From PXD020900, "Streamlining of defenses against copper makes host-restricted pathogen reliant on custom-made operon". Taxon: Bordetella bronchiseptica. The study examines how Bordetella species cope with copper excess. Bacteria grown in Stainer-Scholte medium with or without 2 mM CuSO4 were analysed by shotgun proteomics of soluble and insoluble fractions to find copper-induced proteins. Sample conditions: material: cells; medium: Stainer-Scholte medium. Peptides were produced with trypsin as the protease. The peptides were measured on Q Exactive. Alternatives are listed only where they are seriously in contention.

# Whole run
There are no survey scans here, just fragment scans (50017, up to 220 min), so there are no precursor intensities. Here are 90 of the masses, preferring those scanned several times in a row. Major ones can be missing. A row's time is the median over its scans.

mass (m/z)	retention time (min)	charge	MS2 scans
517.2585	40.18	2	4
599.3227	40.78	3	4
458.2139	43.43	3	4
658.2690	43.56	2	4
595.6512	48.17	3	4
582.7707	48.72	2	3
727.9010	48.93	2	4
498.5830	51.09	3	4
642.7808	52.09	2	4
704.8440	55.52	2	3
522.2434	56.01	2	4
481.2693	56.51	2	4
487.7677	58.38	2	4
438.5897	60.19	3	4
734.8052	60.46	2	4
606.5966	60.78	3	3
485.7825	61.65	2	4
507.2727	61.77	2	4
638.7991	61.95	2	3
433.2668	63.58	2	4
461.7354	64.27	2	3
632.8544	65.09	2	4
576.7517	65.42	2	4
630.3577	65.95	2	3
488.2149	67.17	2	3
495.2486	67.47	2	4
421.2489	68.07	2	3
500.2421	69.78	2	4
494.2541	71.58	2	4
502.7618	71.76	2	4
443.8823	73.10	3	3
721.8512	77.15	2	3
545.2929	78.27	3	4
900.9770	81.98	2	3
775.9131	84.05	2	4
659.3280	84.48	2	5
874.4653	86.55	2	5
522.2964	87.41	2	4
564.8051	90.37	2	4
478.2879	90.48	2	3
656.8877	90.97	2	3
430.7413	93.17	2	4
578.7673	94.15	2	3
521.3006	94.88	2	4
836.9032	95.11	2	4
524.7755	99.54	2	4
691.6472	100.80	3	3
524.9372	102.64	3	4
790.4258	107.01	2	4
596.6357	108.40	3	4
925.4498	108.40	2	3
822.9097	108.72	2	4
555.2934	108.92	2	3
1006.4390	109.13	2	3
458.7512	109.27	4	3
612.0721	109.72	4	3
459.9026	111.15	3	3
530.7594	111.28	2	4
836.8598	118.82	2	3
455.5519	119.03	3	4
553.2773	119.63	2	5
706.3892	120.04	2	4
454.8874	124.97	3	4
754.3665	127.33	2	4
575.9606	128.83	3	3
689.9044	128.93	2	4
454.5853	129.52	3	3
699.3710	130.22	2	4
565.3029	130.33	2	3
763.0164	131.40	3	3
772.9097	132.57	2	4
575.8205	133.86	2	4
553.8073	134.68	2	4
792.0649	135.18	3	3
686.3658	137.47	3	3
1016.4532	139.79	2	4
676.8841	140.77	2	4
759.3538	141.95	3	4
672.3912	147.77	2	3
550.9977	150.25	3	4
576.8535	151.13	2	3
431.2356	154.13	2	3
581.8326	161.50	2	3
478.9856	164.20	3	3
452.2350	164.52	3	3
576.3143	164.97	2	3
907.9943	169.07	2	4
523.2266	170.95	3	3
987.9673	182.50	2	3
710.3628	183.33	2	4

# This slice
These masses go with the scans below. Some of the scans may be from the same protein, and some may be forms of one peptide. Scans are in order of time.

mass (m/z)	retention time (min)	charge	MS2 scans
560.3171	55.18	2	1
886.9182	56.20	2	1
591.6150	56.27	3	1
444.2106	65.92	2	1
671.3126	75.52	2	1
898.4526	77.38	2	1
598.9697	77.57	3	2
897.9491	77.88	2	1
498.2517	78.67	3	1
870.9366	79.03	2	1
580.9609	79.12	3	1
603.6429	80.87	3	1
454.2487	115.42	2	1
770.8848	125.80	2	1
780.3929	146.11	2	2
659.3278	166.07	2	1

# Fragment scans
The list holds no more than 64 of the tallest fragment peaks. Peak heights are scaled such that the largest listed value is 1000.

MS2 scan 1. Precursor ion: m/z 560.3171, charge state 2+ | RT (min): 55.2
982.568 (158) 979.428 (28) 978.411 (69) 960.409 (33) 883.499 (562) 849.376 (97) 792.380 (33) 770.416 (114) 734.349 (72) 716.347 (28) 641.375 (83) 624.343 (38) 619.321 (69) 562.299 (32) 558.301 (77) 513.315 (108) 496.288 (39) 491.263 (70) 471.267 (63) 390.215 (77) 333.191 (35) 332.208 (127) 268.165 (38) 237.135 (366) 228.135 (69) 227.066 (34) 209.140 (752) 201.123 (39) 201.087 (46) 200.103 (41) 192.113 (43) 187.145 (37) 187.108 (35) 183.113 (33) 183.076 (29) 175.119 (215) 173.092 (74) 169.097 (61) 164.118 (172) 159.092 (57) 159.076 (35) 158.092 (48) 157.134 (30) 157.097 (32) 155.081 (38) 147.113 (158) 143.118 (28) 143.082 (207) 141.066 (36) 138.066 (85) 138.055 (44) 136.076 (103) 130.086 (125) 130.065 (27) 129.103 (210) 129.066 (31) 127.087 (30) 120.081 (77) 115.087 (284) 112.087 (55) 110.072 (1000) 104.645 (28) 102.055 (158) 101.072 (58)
Interpretation: HVLEQPAVAR (0.99)
Ions assigned: 101.07 Q immonium; 102.06 E immonium; 110.07 H immonium; 112.09 R-NH3 immonium; 158.09 y1-NH3; 169.10 PA internal; 175.12 y1; 209.14 a2; 237.14 b2; 268.17 PAV internal; 332.21 b3-H2O; 496.29 y5-NH3; 513.32 y5; 624.34 y6-NH3; 641.38 y6; 770.42 y7; 883.50 y8; 982.57 y9
Likely also present: AAEDDGATGWK, charge 2, m/z 560.75; its peaks: 143.08 b2; 147.11 y1; 333.19 y2; 390.22 y3; 491.26 y4; 562.30 y5; 619.32 y6; 734.35 y7; 849.38 y8; 978.41 y9

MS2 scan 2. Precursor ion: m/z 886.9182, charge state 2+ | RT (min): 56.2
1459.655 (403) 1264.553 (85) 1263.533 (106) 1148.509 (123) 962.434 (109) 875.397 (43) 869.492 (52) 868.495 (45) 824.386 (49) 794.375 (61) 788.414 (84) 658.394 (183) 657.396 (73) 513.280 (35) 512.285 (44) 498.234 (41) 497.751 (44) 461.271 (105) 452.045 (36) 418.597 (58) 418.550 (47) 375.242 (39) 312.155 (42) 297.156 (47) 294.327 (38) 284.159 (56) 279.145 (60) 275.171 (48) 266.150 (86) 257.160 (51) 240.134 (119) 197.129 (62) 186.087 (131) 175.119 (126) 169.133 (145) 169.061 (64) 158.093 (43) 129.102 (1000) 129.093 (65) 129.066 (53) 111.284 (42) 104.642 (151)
Interpretation: GQKPVDWSGEQNNASR (0.90)
Ions assigned: 158.09 a2; 169.06 b2-NH3; 175.12 y1; 186.09 b2; 297.16 b3-NH3; 312.16 PVD internal; 498.23 PVDW internal; 794.38 y14 2+; 875.40 y8; 962.43 y9; 1148.51 y10; 1263.53 y11; 1459.66 y13

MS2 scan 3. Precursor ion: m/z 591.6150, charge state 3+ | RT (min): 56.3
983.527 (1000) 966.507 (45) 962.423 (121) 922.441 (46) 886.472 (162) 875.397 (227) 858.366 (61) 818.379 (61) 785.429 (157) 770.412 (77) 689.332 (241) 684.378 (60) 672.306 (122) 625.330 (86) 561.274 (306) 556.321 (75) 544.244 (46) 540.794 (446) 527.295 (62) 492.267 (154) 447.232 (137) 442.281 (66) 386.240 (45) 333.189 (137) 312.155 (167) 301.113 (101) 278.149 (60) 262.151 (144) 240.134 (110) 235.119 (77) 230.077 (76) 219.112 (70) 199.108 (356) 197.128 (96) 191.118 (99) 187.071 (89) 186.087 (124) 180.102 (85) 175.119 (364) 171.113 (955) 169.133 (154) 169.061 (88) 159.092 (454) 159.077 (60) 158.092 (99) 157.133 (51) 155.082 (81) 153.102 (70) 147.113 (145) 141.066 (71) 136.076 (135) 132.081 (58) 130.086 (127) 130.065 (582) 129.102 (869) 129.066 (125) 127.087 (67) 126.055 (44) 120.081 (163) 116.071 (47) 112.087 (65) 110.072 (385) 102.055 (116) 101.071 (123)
The same neutral mass as scan 2, at another charge and at about the same time. Shared peaks include scan 2's b2, y1, y8 and y9.
Interpretation: GQKPVDWSGEQNNASR (0.99)
Ions assigned: 101.07 Q immonium; 102.06 E immonium; 112.09 R-NH3 immonium; 158.09 a2; 159.09 W immonium; 169.06 b2-NH3; 175.12 y1; 186.09 b2; 262.15 y2; 312.16 PVD internal; 333.19 y3; 447.23 y4; 544.24 y5-NH3; 561.27 y5; 625.33 b6; 672.31 y6-NH3; 689.33 y6; 818.38 y7; 858.37 y8-NH3; 875.40 y8; 962.42 y9
Likely also present: TPPTTQNGPLR, charge 2, m/z 591.32; its peaks: 199.11 b2; 442.28 y4; 556.32 y5; 684.38 y6; 785.43 y7; 886.47 y8; 983.53 y9

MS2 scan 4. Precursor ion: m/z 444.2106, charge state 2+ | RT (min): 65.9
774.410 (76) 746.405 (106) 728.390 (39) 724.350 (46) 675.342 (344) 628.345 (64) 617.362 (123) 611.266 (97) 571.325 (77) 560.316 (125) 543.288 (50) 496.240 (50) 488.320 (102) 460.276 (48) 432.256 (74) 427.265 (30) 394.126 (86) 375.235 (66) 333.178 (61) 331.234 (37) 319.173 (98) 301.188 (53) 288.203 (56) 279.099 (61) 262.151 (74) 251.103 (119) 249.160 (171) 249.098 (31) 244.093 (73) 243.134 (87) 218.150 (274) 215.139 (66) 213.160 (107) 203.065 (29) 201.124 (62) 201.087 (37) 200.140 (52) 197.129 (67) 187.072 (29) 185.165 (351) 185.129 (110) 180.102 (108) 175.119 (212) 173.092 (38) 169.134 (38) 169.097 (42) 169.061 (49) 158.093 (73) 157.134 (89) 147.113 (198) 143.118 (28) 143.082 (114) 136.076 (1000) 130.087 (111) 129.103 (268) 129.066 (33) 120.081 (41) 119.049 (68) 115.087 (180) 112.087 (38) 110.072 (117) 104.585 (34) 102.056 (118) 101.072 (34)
Interpretation: YLDYDAK (0.99)
Ions assigned: 129.10 y1-H2O; 130.09 y1-NH3; 136.08 Y immonium; 147.11 y1; 200.14 y2-H2O; 201.12 y2-NH3; 218.15 y2; 249.16 a2; 333.18 y3; 394.13 DYD internal; 496.24 y4; 611.27 y5; 724.35 y6
Likely also present: LVDQLSGR, charge 2, m/z 444.25; its peaks: 175.12 y1; 213.16 b2; 319.17 y3; 432.26 y4; 560.32 y5; 675.34 y6; 774.41 y7

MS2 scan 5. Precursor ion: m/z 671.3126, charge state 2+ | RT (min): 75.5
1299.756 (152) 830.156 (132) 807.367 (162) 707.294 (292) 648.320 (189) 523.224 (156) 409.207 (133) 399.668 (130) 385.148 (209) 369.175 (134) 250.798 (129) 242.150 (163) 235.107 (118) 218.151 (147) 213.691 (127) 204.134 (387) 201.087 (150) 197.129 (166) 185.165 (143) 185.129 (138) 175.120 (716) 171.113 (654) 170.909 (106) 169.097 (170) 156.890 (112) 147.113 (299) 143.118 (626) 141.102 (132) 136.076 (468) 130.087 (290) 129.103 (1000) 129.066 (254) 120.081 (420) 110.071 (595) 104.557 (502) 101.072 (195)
Interpretation: none found

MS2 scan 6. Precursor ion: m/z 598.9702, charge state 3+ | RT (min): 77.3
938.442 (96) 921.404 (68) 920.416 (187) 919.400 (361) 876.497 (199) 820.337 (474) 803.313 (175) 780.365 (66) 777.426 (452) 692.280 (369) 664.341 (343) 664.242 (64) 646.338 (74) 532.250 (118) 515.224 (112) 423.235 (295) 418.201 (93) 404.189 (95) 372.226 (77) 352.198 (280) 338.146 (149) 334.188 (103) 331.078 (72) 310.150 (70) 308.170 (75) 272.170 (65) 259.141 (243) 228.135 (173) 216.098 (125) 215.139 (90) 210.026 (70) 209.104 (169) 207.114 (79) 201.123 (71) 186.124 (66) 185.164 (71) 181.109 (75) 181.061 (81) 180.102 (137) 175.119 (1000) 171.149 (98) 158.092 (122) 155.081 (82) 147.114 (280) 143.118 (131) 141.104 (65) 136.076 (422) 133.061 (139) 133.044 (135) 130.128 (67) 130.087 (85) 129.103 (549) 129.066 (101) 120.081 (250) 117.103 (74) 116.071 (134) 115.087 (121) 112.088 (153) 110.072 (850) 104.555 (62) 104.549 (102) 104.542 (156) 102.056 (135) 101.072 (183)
Interpretation: ITHAPSGIVVQC[Carbamidomethyl]QNDR (0.99)
Ions assigned: 101.07 Q immonium; 110.07 H immonium; 112.09 R-NH3 immonium; 133.04 C(cam) immonium; 158.09 y1-NH3; 175.12 y1; 181.11 HA-CO internal; 209.10 HA internal; 215.14 b2; 228.14 VQ internal; 310.15 THA internal; 334.19 b3-H2O; 352.20 b3; 404.19 y3; 423.24 b4; 515.22 y4-NH3; 532.25 y4; 646.34 b7-H2O; 664.34 b7; 692.28 y5; 777.43 b8; 803.31 y6-NH3; 820.34 y6; 876.50 b9; 919.40 y7

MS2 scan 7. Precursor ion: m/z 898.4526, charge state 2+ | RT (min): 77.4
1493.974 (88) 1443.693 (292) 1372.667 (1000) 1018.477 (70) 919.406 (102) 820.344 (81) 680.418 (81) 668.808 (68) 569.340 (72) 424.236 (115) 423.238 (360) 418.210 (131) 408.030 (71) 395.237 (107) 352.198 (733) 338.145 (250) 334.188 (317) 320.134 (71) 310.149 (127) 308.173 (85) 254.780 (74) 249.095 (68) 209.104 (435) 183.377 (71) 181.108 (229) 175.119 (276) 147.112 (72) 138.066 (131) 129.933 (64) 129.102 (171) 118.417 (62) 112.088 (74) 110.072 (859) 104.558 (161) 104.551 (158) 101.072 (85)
Interpretation: ITHAPSGIVVQC[Carbamidomethyl]QNDR as its M+1 isotope (0.90)
Ions assigned: 101.07 Q immonium; 110.07 H immonium; 112.09 R-NH3 immonium; 175.12 y1; 181.11 HA-CO internal; 209.10 HA internal; 310.15 THA internal; 334.19 b3-H2O; 352.20 b3; 423.24 b4; 820.34 y6; 919.41 y7; 1018.48 y8; 1372.67 y12; 1443.69 y13

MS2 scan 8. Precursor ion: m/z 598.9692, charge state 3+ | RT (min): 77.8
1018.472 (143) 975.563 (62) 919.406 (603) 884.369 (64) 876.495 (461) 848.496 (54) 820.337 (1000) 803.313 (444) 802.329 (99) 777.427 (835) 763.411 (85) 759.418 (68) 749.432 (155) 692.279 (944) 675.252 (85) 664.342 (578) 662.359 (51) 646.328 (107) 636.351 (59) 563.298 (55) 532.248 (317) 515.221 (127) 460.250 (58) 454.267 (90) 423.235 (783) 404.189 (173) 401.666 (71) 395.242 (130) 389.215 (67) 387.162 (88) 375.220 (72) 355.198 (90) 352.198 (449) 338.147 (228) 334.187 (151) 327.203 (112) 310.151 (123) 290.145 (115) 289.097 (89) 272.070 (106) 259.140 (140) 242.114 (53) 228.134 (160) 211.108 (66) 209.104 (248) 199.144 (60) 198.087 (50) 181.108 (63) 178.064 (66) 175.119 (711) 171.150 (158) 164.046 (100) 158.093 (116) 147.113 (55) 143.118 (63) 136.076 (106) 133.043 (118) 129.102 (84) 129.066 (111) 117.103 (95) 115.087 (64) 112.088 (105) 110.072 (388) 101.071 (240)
The same precursor as scan 6. Shared peaks include scan 6's b8, b9, y1, y3, y4, y5, y6 and y7.
Interpretation: ITHAPSGIVVQC[Carbamidomethyl]QNDR (0.99)
Ions assigned: 101.07 Q immonium; 110.07 H immonium; 112.09 R-NH3 immonium; 133.04 C(cam) immonium; 158.09 y1-NH3; 171.15 VV-CO internal; 175.12 y1; 181.11 HA-CO internal; 199.14 VV internal; 209.10 HA internal; 228.13 VQ internal; 242.11 PSG internal; 289.10 QC[Carbamidomethyl] internal; 290.15 y2; 310.15 THA internal; 327.20 VVQ internal; 334.19 b3-H2O; 352.20 b3; 355.20 PSGI internal; 387.16 y3-NH3; 389.22 b8 2+; 395.24 a4; 401.67 y6-H2O 2+; 404.19 y3; 423.24 b4; 454.27 PSGIV internal; 515.22 y4-NH3; 532.25 y4; 636.35 a7; 646.33 b7-H2O; 664.34 b7; 675.25 y5-NH3; 692.28 y5; 749.43 a8; 759.42 b8-H2O; 777.43 b8; 802.33 y6-H2O; 803.31 y6-NH3; 820.34 y6; 848.50 a9; 876.50 b9; 919.41 y7; 975.56 b10; 1018.47 y8

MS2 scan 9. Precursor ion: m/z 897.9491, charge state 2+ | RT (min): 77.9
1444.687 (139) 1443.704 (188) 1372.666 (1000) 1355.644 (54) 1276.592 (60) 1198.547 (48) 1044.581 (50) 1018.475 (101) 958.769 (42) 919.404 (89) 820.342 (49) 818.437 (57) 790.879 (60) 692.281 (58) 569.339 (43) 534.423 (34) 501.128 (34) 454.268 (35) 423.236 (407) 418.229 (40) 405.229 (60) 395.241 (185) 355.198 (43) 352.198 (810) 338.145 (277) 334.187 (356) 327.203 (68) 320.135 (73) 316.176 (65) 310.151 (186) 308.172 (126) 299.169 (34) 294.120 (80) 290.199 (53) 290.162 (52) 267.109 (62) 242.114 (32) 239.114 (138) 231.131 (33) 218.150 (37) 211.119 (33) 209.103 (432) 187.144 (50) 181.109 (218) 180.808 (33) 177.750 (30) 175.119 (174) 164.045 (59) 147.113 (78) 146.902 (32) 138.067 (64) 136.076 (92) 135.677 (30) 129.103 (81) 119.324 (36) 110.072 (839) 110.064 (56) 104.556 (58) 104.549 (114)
Same neutral mass as scan 8, at another charge and at about the same time. Shared peaks include that scan's b3, b4, y1, y5, y6, y7 and y8.
Interpretation: ITHAPSGIVVQC[Carbamidomethyl]QNDR (0.99)
Ions assigned: 110.07 H immonium; 175.12 y1; 181.11 HA-CO internal; 187.14 a2; 209.10 HA internal; 211.12 TH-CO internal; 239.11 TH internal; 242.11 PSG internal; 310.15 THA internal; 327.20 VVQ internal; 334.19 b3-H2O; 352.20 b3; 355.20 PSGI internal; 395.24 a4; 405.23 b4-H2O; 423.24 b4; 454.27 PSGIV internal; 692.28 y5; 790.88 y14 2+; 820.34 y6; 919.40 y7; 1018.48 y8; 1355.64 y12-NH3; 1372.67 y12; 1443.70 y13

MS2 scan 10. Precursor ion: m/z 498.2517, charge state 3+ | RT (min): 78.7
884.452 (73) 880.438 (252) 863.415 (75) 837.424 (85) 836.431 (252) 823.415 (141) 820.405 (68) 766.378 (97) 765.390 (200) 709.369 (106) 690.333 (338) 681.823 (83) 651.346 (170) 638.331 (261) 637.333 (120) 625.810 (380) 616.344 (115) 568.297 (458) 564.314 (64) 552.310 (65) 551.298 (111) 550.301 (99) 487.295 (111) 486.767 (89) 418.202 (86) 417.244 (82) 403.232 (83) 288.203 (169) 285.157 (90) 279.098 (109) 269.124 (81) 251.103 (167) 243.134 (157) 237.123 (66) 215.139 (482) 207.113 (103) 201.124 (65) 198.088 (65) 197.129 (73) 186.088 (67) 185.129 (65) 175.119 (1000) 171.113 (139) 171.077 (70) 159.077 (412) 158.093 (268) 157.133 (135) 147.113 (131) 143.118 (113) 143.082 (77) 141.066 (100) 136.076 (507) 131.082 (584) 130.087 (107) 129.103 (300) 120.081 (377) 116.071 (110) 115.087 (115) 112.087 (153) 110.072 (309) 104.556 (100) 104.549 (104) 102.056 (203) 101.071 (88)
Interpretation: LEDYAEREQALR (0.99)
Ions assigned: 101.07 Q immonium; 102.06 E immonium; 112.09 R-NH3 immonium; 136.08 Y immonium; 158.09 y1-NH3; 175.12 y1; 215.14 a2; 243.13 b2; 288.20 y2; 486.77 y8 2+; 487.30 y4; 568.30 y9 2+; 616.34 y5; 625.81 y10 2+; 681.82 y11-NH3 2+; 690.33 y11 2+; 884.45 y7-NH3
Likely also present: LGNASFVER, charge 2, m/z 496.76; its peaks: 171.11 b2; 285.16 b3; 403.23 y3; 550.30 y4; 637.33 y5

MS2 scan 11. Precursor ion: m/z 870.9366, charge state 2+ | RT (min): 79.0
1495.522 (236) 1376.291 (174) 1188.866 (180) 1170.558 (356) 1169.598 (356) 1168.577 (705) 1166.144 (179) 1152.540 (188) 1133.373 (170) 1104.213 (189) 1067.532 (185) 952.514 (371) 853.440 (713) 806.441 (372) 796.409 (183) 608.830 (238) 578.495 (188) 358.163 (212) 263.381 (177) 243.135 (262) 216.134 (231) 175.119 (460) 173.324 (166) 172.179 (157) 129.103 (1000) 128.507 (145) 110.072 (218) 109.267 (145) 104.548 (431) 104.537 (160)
Interpretation: LEDSKTDVGWGHQIR (0.99)
Ions assigned: 110.07 H immonium; 175.12 y1; 216.13 SK internal; 243.14 b2; 358.16 b3; 796.41 y6; 853.44 y7; 952.51 y8; 1067.53 y9; 1168.58 y10; 1170.56 b11-H2O

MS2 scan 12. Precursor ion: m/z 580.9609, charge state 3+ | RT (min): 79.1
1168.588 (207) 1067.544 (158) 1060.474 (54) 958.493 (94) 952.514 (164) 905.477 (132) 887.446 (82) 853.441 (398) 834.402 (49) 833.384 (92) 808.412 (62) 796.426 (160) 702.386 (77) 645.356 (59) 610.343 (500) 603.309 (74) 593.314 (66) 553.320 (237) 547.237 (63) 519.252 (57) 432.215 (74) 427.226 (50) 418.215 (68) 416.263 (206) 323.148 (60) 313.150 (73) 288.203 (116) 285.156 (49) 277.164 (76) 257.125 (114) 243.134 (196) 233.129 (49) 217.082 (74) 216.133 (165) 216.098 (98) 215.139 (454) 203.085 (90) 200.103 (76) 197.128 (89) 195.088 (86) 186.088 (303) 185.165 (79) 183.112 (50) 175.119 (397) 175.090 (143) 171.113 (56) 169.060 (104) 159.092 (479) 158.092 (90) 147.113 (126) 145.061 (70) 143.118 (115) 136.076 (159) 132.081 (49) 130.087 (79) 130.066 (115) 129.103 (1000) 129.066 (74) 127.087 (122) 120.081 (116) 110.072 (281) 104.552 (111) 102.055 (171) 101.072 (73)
The same neutral mass as scan 11, at another charge and at about the same time. Shared peaks include that scan's b2, y1, y6, y7, y8, y9 and y10.
Interpretation: LEDSKTDVGWGHQIR (0.99)
Ions assigned: 101.07 Q immonium; 102.06 E immonium; 110.07 H immonium; 158.09 y1-NH3; 159.09 W immonium; 175.12 y1; 195.09 GH internal; 215.14 a2; 216.13 SK internal; 217.08 TD internal; 243.13 b2; 277.16 y4 2+; 288.20 y2; 323.15 GHQ internal; 416.26 y3; 427.23 y7 2+; 553.32 y4; 593.31 y5-NH3; 610.34 y5; 796.43 y6; 853.44 y7; 952.51 y8; 1067.54 y9; 1168.59 y10

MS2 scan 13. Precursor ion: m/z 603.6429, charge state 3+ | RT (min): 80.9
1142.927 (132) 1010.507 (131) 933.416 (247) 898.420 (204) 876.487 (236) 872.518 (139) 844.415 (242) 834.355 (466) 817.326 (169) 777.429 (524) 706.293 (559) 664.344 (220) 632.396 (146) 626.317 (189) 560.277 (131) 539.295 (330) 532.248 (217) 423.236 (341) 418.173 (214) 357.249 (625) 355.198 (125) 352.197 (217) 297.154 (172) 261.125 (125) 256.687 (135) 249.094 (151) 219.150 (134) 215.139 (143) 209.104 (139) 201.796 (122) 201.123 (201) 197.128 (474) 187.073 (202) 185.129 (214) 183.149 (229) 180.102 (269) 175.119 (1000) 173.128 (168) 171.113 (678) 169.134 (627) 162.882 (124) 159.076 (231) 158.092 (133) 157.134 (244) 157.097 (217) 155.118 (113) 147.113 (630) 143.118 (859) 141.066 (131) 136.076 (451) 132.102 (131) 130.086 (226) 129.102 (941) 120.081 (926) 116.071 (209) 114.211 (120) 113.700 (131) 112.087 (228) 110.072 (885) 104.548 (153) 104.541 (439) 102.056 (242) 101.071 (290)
Compared with scan 6, this peptide measures about 14.02 Da heavier. The peaks in common include that scan's b2, b3, b4, b7, b8, b9, y1 and y4. Shifted by that mass: that scan's y5 to 706.29, y6 to 834.36, y7 to 933.42.
Interpretation: ITHAPSGIVVQC[Propionamide]QNDR (0.90)
Ions assigned: 101.07 Q immonium; 110.07 H immonium; 112.09 R-NH3 immonium; 158.09 y1-NH3; 175.12 y1; 197.13 b2-H2O; 215.14 b2; 352.20 b3; 355.20 PSGI internal; 423.24 b4; 532.25 y4; 664.34 b7; 706.29 y5; 777.43 b8; 817.33 y6-NH3; 834.36 y6; 876.49 b9; 933.42 y7

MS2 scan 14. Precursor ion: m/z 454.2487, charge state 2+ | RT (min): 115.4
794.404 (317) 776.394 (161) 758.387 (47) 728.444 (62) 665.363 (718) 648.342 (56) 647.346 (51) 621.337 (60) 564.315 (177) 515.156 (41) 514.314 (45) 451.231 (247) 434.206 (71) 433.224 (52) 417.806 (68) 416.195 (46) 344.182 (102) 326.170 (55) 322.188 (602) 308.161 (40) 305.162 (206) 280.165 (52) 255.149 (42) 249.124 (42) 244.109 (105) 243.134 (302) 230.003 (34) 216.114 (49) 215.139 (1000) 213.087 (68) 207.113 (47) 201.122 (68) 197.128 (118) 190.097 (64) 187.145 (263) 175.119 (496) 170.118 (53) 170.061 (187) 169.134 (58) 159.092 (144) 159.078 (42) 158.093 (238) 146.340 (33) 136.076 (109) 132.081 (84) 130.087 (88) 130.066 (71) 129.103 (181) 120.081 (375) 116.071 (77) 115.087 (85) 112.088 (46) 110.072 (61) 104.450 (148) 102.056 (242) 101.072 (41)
Interpretation: LETLEFR (0.99)
Ions assigned: 102.06 E immonium; 112.09 R-NH3 immonium; 120.08 F immonium; 158.09 y1-NH3; 175.12 y1; 215.14 a2; 243.13 b2; 305.16 y2-NH3; 322.19 y2; 326.17 b3-H2O; 344.18 b3; 433.22 y3-H2O; 434.21 y3-NH3; 451.23 y3; 564.32 y4; 647.35 y5-H2O; 648.34 y5-NH3; 665.36 y5; 776.39 y6-H2O; 794.40 y6

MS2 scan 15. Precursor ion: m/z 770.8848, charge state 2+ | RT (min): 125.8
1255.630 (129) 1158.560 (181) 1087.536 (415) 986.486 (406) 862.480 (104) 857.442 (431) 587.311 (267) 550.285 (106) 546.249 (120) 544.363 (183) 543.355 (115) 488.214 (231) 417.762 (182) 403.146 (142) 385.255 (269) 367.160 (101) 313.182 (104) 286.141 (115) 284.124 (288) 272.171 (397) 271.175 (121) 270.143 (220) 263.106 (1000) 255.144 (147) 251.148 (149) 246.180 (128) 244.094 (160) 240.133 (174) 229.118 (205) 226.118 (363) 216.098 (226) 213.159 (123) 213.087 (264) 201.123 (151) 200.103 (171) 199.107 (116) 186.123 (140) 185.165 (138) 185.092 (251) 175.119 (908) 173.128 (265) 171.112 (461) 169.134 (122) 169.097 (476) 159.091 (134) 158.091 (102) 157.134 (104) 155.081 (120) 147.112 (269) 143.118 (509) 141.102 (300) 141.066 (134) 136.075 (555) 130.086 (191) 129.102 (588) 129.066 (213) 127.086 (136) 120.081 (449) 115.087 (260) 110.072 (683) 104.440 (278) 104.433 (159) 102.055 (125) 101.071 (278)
Interpretation: GIDPATEGNVSDIPR (0.99)
Ions assigned: 102.06 E immonium; 143.12 a2; 158.09 y1-NH3; 171.11 b2; 175.12 y1; 255.14 y2-NH3; 270.14 PAT internal; 272.17 y2; 284.12 DPA internal; 286.14 b3; 385.26 y3; 587.31 y5; 857.44 y8; 986.49 y9; 1087.54 y10; 1158.56 y11; 1255.63 y12

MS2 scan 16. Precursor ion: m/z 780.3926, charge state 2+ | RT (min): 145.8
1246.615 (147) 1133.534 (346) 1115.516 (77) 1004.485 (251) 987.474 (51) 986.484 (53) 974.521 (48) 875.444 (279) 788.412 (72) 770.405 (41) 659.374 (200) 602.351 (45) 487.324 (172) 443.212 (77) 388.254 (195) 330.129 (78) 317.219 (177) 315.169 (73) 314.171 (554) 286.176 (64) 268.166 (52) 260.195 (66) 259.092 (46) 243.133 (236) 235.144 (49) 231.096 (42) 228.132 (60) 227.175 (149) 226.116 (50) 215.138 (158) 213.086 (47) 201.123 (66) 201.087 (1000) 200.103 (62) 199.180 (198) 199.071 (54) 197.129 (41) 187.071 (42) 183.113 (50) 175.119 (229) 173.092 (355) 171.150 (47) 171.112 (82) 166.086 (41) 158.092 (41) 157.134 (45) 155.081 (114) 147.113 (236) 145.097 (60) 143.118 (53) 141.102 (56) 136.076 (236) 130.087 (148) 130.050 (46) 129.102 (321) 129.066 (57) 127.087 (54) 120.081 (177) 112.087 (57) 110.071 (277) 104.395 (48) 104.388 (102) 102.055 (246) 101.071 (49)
Interpretation: AEILEESEGDVAGLK (0.99)
Ions assigned: 101.07 AG-CO internal; 102.06 E immonium; 129.07 AG internal; 129.10 y1-H2O; 130.09 y1-NH3; 143.12 VA-CO internal; 147.11 y1; 171.11 VA internal; 173.09 a2; 187.07 EG internal; 199.18 IL-CO internal; 201.09 b2; 215.14 EI-CO internal; 227.18 IL internal; 228.13 VAG internal; 231.10 EE-CO internal; 243.13 EI internal; 259.09 EE internal; 260.20 y2; 286.18 a3; 314.17 b3; 317.22 y3; 388.25 y4; 487.32 y5; 602.35 y6; 659.37 y7; 770.41 y8-H2O; 788.41 y8; 875.44 y9; 986.48 y10-H2O; 987.47 y10-NH3; 1004.49 y10; 1115.52 y11-H2O; 1133.53 y11; 1246.62 y12

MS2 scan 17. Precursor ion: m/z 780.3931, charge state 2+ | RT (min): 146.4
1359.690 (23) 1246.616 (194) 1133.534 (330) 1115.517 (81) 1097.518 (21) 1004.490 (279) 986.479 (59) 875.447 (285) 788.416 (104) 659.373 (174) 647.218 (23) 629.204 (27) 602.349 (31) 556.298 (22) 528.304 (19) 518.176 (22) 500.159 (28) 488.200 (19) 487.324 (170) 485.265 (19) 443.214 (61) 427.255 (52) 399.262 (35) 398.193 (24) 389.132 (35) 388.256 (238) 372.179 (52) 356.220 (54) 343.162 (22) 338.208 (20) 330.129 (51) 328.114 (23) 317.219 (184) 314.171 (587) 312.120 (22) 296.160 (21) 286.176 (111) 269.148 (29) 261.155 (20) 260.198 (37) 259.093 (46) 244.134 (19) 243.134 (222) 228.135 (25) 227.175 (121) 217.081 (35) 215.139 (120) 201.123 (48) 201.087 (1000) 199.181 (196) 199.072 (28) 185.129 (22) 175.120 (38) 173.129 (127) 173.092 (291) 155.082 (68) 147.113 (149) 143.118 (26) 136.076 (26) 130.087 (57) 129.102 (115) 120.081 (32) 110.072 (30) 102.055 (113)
The same precursor as scan 16. Shared peaks include that scan's y5, y6, y7, y8, y9, y10, y11 and y12.
Interpretation: AEILEESEGDVAGLK (0.99)
Ions assigned: 102.06 E immonium; 129.10 y1-H2O; 130.09 y1-NH3; 147.11 y1; 173.09 a2; 199.07 ES-H2O internal; 199.18 IL-CO internal; 201.09 b2; 215.14 EI-CO internal; 217.08 ES internal; 227.18 IL internal; 228.14 VAG internal; 243.13 EI internal; 259.09 EE internal; 260.20 y2; 286.18 a3; 296.16 b3-H2O; 314.17 b3; 317.22 y3; 338.21 EIL-H2O internal; 343.16 GDVA internal; 356.22 EIL internal; 372.18 LEE internal; 388.26 y4; 389.13 SEGD internal; 399.26 a4; 427.26 b4; 487.32 y5; 528.30 a5; 556.30 b5; 602.35 y6; 659.37 y7; 788.42 y8; 875.45 y9; 986.48 y10-H2O; 1004.49 y10; 1115.52 y11-H2O; 1133.53 y11; 1246.62 y12; 1359.69 y13

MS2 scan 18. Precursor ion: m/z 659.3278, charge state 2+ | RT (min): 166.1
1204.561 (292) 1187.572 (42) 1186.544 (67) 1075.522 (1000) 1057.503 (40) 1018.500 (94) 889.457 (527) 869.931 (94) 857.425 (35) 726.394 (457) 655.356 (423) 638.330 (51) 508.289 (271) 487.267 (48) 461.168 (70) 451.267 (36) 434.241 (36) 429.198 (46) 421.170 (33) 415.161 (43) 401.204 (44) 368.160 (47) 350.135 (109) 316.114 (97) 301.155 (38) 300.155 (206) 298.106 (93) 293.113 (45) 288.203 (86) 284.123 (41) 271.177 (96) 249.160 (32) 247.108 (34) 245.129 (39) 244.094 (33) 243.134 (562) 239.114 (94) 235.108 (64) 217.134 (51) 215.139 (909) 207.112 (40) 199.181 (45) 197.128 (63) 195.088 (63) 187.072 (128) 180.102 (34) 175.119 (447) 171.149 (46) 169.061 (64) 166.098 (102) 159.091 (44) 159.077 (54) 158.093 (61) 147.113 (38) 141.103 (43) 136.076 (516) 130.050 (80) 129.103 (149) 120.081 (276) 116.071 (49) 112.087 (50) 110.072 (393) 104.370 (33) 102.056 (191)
Interpretation: IEGEYAFGYLR (0.99)
Ions assigned: 102.06 E immonium; 112.09 R-NH3 immonium; 120.08 F immonium; 136.08 Y immonium; 158.09 y1-NH3; 159.08 EG-CO internal; 169.06 EG-H2O internal; 175.12 y1; 187.07 EG internal; 207.11 YA-CO internal; 215.14 a2; 235.11 YA internal; 243.13 b2; 271.18 y2-NH3; 288.20 y2; 293.11 EY internal; 298.11 EGE-H2O internal; 300.16 b3; 316.11 EGE internal; 350.14 GEY internal; 368.16 FGY internal; 401.20 a4; 421.17 GEYA internal; 429.20 b4; 434.24 y3-NH3; 451.27 y3; 508.29 y4; 638.33 y5-NH3; 655.36 y5; 726.39 y6; 889.46 y7; 1018.50 y8; 1057.50 y9-H2O; 1075.52 y9; 1186.54 y10-H2O; 1204.56 y10

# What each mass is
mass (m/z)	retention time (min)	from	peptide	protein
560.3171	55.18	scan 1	HVLEQPAVAR	ung
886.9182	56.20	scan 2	GQKPVDWSGEQNNASR	ung
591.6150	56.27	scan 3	GQKPVDWSGEQNNASR	ung
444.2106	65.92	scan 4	YLDYDAK	prfB
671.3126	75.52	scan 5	unlabelled	-
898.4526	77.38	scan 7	ITHAPSGIVVQC[Carbamidomethyl]QNDR as its M+1 isotope	prfB
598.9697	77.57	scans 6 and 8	ITHAPSGIVVQC[Carbamidomethyl]QNDR	prfB
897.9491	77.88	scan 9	ITHAPSGIVVQC[Carbamidomethyl]QNDR	prfB
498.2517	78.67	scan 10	LEDYAEREQALR	prfB
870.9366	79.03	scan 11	LEDSKTDVGWGHQIR	prfB
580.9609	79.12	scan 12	LEDSKTDVGWGHQIR	prfB
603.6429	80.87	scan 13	ITHAPSGIVVQC[Propionamide]QNDR	prfB
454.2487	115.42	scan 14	LETLEFR	prfB
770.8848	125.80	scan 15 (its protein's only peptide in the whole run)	GIDPATEGNVSDIPR	Lipoprotein releasing system, transmembrane protein, LolC/E family (A0ABR4R999) (rests on one peptide)
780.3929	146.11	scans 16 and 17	AEILEESEGDVAGLK	prfB
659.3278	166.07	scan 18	IEGEYAFGYLR	prfB

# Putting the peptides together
- Scans 1, 2 and 3: 2 peptides of Uracil-DNA glycosylase (ung, Q7WQW5). These scans cover residues 25-34 and 229-244 of its 250 residues.
- Scans 4, 6, 7, 8, 9, 10, 11, 12, 13, 14, 16, 17 and 18: 7 peptides of Peptide chain release factor 2 (prfB, Q7WK44). These scans cover residues 13-24, 26-32, 112-118, 165-179, 185-195, 265-280 and 312-326 of its 367 residues.